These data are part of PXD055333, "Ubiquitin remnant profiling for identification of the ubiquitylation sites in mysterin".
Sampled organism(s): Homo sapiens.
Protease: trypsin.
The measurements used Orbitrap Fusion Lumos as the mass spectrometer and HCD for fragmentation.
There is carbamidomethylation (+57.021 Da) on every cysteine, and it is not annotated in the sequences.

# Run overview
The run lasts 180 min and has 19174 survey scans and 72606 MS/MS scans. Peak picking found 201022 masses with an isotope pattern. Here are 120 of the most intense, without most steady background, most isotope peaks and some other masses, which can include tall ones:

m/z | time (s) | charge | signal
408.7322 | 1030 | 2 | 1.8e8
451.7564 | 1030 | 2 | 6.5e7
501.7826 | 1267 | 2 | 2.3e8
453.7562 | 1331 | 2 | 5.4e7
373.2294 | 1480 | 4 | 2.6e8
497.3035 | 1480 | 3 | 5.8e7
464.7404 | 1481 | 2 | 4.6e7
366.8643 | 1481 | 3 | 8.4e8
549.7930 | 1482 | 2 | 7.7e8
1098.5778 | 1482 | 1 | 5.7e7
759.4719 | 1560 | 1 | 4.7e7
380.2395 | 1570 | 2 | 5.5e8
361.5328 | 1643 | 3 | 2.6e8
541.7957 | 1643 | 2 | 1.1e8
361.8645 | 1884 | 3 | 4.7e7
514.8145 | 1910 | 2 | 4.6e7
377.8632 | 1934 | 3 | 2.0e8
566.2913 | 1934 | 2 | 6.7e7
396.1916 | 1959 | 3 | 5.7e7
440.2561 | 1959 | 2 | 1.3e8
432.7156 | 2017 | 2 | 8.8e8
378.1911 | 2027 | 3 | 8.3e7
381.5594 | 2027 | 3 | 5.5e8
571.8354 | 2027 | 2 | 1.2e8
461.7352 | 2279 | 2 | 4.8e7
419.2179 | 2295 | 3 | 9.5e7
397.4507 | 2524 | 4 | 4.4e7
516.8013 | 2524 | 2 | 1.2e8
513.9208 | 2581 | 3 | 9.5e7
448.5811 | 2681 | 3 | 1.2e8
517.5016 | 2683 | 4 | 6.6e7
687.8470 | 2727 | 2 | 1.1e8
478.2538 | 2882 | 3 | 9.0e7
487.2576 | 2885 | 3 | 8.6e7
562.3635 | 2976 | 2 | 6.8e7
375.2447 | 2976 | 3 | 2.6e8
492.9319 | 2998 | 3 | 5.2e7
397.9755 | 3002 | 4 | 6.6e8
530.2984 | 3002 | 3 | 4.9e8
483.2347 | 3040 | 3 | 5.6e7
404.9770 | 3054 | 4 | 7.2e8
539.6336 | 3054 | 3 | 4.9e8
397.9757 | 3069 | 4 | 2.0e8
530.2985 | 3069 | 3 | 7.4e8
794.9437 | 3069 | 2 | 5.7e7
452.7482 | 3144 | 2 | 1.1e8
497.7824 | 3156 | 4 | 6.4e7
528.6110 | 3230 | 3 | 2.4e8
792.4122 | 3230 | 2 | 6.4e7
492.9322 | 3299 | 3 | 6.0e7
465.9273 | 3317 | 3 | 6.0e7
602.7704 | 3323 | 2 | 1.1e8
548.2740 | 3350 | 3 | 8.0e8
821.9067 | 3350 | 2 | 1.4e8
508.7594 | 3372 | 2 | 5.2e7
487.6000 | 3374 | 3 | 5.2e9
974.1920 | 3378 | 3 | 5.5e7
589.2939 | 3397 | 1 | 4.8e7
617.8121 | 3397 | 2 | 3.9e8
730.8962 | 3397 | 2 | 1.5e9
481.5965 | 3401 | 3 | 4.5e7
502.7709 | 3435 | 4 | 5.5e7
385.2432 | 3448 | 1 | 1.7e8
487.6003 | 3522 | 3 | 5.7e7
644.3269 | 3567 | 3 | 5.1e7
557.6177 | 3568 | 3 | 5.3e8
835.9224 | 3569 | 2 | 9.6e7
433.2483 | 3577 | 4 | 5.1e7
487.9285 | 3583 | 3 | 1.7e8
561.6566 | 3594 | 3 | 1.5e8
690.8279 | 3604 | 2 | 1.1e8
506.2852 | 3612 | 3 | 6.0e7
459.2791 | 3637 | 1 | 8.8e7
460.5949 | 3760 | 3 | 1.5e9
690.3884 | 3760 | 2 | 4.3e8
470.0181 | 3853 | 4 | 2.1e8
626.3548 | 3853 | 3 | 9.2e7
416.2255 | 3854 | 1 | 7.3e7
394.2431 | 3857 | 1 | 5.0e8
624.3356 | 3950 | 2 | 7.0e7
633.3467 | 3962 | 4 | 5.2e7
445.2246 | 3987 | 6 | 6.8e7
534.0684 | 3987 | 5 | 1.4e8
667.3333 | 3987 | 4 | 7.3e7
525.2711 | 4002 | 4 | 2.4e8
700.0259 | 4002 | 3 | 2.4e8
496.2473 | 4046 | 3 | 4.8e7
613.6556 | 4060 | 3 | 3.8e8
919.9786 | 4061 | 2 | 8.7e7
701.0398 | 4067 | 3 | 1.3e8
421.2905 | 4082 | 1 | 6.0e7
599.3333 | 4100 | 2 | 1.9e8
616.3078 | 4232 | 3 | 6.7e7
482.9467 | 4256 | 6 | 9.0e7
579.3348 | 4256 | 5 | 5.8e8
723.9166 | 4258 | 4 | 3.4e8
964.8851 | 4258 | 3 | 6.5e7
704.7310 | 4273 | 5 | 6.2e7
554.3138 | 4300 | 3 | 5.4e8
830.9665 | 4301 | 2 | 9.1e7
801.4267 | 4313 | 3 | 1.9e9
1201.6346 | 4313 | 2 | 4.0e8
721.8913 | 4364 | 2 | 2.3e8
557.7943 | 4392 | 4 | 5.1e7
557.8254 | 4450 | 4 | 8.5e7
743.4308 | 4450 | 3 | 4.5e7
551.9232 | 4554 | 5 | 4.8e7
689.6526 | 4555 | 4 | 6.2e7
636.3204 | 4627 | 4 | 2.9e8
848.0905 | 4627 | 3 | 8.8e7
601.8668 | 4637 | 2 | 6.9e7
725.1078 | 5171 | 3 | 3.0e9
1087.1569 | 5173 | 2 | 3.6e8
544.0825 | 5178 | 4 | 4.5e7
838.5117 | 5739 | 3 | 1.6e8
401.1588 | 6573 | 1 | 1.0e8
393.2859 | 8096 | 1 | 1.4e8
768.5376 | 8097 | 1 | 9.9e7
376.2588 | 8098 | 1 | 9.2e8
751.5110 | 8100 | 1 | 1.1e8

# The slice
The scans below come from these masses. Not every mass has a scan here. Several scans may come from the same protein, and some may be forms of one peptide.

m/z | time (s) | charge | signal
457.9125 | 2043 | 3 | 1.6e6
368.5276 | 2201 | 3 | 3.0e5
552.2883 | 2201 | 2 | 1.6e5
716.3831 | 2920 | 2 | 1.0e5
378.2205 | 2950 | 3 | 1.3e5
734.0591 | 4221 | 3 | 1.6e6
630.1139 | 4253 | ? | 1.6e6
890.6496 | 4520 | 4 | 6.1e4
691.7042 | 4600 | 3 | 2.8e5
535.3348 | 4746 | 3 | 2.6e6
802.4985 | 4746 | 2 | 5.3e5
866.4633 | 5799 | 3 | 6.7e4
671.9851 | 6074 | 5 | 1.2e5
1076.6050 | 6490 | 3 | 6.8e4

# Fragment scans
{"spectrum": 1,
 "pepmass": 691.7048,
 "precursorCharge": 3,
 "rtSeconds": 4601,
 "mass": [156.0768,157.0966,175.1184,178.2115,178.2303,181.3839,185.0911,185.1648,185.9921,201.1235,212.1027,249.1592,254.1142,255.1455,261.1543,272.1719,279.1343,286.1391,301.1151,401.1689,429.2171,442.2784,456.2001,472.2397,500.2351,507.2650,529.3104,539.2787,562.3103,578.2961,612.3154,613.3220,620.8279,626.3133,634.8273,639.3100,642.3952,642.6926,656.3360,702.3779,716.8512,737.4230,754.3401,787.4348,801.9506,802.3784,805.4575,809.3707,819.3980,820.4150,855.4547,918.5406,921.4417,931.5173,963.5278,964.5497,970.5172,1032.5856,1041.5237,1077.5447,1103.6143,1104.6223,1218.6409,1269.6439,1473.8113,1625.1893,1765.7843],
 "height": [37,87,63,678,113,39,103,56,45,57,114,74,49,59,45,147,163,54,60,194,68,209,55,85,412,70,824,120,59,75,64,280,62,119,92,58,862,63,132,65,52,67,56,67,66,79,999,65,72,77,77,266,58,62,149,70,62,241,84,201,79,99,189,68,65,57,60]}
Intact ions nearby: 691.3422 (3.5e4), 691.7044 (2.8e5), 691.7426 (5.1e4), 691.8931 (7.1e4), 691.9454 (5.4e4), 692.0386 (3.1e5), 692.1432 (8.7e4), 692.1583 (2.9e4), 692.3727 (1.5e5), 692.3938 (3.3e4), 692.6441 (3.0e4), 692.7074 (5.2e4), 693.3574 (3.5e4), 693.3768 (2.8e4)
Proposed peptide: ERWQRTPSNELYKPLR, probability 0.65; or ERWQRTPSNLEYKPLR, probability 0.15; or ERWQRTPSNELYKLPR, probability 0.10
These differ by one swap of neighbours.
Protein: Programmed cell death 6-interacting protein (PDCD6IP, Q8WUM4), if the peptide is right
Peaks accounted for (top candidate):
175.12,y1
429.22,b6^2
578.30,b9^2
737.42,y12^2
918.54,y7
963.53,y15-H2O^2
1032.59,y8
1041.52,b8
1473.81,y12

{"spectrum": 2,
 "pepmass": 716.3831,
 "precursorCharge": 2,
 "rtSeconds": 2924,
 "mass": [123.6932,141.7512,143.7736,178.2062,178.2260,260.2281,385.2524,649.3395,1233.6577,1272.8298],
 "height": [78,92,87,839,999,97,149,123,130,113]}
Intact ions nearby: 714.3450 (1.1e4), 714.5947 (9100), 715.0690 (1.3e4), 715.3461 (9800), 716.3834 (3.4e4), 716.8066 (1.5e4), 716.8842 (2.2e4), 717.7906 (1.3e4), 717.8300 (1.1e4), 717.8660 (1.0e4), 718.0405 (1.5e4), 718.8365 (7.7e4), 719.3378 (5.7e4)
Proposed peptide: TPSNELYK(gg)PLR, probability 0.60
Protein: Programmed cell death 6-interacting protein (PDCD6IP, Q8WUM4), if the peptide is right
Peaks accounted for:
385.25,y3
1233.66,y9

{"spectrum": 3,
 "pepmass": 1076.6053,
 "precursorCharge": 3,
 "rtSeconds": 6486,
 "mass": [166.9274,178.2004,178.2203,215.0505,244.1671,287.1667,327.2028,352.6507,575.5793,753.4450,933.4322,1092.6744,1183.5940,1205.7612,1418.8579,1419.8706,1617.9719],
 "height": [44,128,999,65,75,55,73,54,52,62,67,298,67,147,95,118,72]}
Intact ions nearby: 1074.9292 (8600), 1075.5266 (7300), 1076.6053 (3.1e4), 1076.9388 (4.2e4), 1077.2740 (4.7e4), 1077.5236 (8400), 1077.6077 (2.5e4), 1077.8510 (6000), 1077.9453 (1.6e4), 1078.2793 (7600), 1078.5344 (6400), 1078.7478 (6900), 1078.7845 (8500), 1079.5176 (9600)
Proposed peptide: NDEELNK(gg)LLGGVTIAQGGVLPNIQAVLLPK, probability 0.60
Protein: Histone H2AX (H2AX, P16104) (or a close relative), if the peptide is right
Peaks accounted for:
244.17,y2
327.20,internal-LGGV
1092.67,y10
1183.59,b9
1205.76,y11
1418.86,y14
1419.87,y14 isotope
1617.97,y16

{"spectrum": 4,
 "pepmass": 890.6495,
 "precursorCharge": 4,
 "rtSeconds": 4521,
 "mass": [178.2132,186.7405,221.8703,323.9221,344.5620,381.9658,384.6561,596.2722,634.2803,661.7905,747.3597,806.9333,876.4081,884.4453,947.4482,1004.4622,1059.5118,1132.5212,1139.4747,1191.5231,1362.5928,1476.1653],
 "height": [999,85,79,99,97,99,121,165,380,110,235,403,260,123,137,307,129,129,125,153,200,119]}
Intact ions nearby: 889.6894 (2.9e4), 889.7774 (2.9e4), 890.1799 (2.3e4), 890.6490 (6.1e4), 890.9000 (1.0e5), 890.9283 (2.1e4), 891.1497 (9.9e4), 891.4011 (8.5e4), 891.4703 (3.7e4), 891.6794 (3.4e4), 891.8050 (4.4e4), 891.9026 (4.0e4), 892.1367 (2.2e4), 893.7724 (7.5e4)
Proposed peptide: LAEQAERYDDMATCMK(gg)AVTEQGAELSNEER, probability 0.90
Protein: 14-3-3 protein theta (YWHAQ, P27348)
Peaks accounted for:
596.27,b10^2
634.28,y5
661.79,b11^2
747.36,y6
876.41,y7
947.45,y8
1004.46,y9
1132.52,y10
1191.52,b10
1362.59,y12

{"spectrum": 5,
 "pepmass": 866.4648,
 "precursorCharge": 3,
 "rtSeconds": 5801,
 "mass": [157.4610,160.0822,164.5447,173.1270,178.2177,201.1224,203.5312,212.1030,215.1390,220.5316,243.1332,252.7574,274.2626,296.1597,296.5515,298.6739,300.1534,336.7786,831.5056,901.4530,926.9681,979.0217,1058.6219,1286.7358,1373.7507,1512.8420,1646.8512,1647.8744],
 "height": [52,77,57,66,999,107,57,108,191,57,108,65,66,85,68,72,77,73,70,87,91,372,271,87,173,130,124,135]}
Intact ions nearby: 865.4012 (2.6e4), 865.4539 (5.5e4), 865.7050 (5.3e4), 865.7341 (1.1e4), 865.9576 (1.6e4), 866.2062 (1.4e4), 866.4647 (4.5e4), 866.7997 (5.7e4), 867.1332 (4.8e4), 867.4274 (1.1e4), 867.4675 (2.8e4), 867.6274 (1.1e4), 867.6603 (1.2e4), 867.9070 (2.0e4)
Proposed peptide: EIAIDVPNVSWSDIGGLESIK(gg)LK, probability 0.85; or EIAIDVPNVSWSDIGGLESIKLK(gg), probability 0.05
The peaks do not settle the modification site.
Protein: ATPase family gene 2 protein homolog A (AFG2A, Q8NB90)
Peaks accounted for (top candidate):
215.14,a2
243.13,b2
296.16,b3-H2O
300.15,internal-AID
831.51,y6
979.02,y17^2
1058.62,y9
1286.74,y11
1373.75,y12
1646.85,y14

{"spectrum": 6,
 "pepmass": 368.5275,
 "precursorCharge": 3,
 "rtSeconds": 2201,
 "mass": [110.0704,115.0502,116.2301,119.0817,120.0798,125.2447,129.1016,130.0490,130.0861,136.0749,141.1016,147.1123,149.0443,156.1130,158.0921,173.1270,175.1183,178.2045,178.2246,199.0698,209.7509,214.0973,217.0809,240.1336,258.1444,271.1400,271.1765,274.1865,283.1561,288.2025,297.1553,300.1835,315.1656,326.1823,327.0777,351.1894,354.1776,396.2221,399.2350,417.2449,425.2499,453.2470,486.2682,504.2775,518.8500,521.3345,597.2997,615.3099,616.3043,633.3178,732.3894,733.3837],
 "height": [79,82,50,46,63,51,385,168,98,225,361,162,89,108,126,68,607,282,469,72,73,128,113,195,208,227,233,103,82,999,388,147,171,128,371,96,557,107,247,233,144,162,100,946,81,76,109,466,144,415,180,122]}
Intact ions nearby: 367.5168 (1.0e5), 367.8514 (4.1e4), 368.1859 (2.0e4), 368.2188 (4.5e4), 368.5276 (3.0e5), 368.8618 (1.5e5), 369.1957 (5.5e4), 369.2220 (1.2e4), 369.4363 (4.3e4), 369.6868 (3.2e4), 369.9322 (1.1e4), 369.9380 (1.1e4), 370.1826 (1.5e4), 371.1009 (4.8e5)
Proposed peptide: EK(gg)VESELR, probability 0.99
Protein: 14-3-3 protein theta (YWHAQ, P27348)
Peaks accounted for:
158.09,y1-NH3
175.12,y1
199.07,internal-ES-H2O
217.08,internal-ES
271.18,y2-NH3
288.20,y2
354.18,b2-H2O
399.24,y3-H2O
417.24,y3
453.25,b3-H2O
486.27,y4-H2O
504.28,y4
615.31,y5-H2O
633.32,y5
732.39,y6

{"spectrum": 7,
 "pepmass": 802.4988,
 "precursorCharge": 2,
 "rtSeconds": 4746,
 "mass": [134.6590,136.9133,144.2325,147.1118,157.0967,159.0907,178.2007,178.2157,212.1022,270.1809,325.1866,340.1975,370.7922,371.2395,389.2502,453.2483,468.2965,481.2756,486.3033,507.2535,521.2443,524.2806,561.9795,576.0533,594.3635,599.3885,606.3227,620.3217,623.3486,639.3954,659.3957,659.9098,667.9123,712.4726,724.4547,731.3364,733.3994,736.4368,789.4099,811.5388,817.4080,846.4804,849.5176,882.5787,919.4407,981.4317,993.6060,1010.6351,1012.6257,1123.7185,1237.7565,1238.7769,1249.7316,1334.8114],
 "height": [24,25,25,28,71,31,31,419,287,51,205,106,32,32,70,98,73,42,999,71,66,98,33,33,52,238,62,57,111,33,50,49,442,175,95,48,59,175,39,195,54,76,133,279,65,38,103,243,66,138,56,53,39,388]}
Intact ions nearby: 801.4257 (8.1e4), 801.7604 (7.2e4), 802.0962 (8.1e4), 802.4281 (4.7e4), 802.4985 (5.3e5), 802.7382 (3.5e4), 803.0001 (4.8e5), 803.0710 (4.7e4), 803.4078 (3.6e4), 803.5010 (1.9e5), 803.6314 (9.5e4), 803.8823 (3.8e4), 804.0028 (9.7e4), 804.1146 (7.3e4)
Proposed peptide: GVLPNIQAVLLPK(gg)K, probability 0.98
Protein: Histone H2AX (H2AX, P16104) (or a close relative)
Peaks accounted for:
147.11,y1
157.10,b2
212.10,internal-PN
270.18,b3
325.19,internal-LPN
340.20,internal-PK(gg)
371.24,y2-H2O
389.25,y2
453.25,internal-PNIQ
481.28,b5
486.30,y3
524.28,internal-PNIQA
594.36,b6
599.39,y4
623.35,internal-PNIQAV
659.40,y11-NH3^2
667.91,y11^2
712.47,y5
724.45,y12^2
811.54,y6
882.58,y7
993.61,y8-NH3
1010.64,y8
1123.72,y9
1237.76,y10
1334.81,y11

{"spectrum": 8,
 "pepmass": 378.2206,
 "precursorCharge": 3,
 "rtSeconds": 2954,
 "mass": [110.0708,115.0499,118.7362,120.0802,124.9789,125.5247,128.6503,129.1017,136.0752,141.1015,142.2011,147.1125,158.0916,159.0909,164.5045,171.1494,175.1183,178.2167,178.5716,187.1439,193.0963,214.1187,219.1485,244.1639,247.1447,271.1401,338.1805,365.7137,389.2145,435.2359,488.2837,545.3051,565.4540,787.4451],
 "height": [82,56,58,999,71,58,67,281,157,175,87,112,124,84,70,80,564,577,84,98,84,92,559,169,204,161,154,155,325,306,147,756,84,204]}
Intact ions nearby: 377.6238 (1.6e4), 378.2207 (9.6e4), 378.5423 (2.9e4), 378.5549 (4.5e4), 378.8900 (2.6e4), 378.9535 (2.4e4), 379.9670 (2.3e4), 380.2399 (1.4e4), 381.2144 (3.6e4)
Proposed peptide: FVVK(gg)GVVDR, probability 0.99
Protein: Sorting nexin-30 (SNX30, Q5VWJ9)
Peaks accounted for:
120.08,immonium F
158.09,y1-NH3
175.12,y1
219.15,a2
247.14,b2
389.21,y3
488.28,y4
545.31,y5
787.45,y6

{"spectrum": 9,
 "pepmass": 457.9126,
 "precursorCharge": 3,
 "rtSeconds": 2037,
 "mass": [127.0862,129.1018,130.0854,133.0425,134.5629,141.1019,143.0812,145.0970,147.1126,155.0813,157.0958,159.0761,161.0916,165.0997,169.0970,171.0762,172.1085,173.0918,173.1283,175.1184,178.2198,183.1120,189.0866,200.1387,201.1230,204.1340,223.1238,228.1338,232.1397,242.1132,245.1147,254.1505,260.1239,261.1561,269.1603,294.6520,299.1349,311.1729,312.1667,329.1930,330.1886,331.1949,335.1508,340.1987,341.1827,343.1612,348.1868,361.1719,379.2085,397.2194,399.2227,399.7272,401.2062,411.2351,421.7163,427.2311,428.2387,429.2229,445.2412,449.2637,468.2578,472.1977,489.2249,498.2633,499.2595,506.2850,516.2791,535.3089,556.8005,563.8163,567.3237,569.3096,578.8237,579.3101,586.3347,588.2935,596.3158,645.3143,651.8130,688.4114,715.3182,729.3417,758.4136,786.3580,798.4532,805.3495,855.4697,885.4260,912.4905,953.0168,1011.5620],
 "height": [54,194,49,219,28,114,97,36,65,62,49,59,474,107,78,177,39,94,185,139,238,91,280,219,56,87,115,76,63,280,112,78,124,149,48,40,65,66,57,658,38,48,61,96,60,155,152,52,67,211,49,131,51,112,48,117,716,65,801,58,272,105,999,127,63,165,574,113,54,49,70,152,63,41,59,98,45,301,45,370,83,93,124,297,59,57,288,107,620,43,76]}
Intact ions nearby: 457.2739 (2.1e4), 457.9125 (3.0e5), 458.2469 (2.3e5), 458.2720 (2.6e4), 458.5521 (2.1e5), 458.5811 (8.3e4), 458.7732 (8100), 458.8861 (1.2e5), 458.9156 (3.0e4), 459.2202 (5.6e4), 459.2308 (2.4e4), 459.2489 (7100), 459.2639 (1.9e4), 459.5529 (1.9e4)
Proposed peptide: TSATVGPK(gg)APSGGK, probability 0.99
Protein: Histone H2AX (H2AX, P16104)
Peaks accounted for:
127.09,internal-GP-CO
129.10,y1-H2O
130.09,y1-NH3
141.10,internal-AP-CO
145.10,internal-AT-CO
147.11,y1
155.08,internal-GP
157.10,internal-VG
159.08,internal-SA
161.09,a2
169.10,internal-AP
171.08,b2-H2O
173.09,internal-AT
173.13,internal-TV-CO
183.11,internal-TV-H2O
189.09,b2
201.12,internal-TV
204.13,y2
223.12,y5^2
242.11,b3-H2O
254.15,internal-VGP
260.12,b3
261.16,y3
299.13,internal-PSGG
340.20,internal-PK(gg)
343.16,b4-H2O
348.19,y4
361.17,b4
397.22,internal-GPK(gg)
411.24,internal-PK(gg)A
427.23,y5-H2O
428.24,y8^2
445.24,y5
468.26,internal-GPK(gg)A
498.26,y6-H2O
506.29,y10^2
516.28,y6
556.80,y11^2
758.41,y7
855.47,y8
912.49,y9
1011.56,y10

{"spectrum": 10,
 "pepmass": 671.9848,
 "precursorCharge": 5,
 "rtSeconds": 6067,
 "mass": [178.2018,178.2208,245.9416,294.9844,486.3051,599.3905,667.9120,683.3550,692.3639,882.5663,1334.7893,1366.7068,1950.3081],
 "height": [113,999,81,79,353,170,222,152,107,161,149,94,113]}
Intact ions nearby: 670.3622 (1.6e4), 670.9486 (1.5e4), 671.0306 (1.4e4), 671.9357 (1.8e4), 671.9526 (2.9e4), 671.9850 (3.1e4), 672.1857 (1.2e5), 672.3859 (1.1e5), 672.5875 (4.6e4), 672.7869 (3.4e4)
Against scan 7, this peptide measures about 1751.90 Da heavier. Shared peaks include scan 7's y3, y4, y7, y11 and y11^2.
Proposed peptide: NDEELNKLLGGVTIAQGGVLPNIQAVLLPK(gg)K, probability 0.50; or NDEELNKLLGGVTIAQGGVLPNIQAVLLPKK(gg), probability 0.05
The peaks do not settle the modification site.
Protein: Histone H2AX (H2AX, P16104) (or a close relative), if the peptide is right
Peaks accounted for (top candidate):
486.31,y3
599.39,y4
667.91,y11^2
683.36,b13-H2O^2
692.36,b13^2
882.57,y7
1334.79,y11
1366.71,b13-NH3

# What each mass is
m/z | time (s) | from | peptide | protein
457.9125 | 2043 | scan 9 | TSATVGPK(gg)APSGGK | H2AX
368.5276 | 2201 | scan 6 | EK(gg)VESELR | YWHAQ
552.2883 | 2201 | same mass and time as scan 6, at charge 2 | EK(gg)VESELR | YWHAQ
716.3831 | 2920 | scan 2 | TPSNELYK(gg)PLR (uncertain) | PDCD6IP, if the peptide is right
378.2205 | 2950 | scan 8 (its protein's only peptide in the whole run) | FVVK(gg)GVVDR | SNX30 (rests on one peptide)
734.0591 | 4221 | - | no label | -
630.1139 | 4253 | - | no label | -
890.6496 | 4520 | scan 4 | LAEQAERYDDMATCMK(gg)AVTEQGAELSNEER | YWHAQ
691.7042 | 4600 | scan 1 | ERWQRTPSNELYKPLR (uncertain) | PDCD6IP, if the peptide is right
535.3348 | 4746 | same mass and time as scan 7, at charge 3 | GVLPNIQAVLLPK(gg)K | H2AX (or a close relative)
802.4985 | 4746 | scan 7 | GVLPNIQAVLLPK(gg)K | H2AX (or a close relative)
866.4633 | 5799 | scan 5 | EIAIDVPNVSWSDIGGLESIK(gg)LK (site uncertain) | AFG2A
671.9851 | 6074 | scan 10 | NDEELNKLLGGVTIAQGGVLPNIQAVLLPK(gg)K (uncertain) | H2AX (or a close relative), if the peptide is right
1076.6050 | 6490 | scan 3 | NDEELNK(gg)LLGGVTIAQGGVLPNIQAVLLPK (uncertain) | H2AX (or a close relative), if the peptide is right

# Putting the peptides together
- Scans 4 and 6: 2 peptides of 14-3-3 protein theta (YWHAQ, P27348). These scans cover residues 12-41 and 84-91 of its 245 residues.
- Scans 7 and 9: 2 peptides of Histone H2AX (H2AX, P16104). These scans cover residues 107-134 of its 143 residues. 1 of the peptides could also come from a close relative. Scans 3 and 10 may belong here too.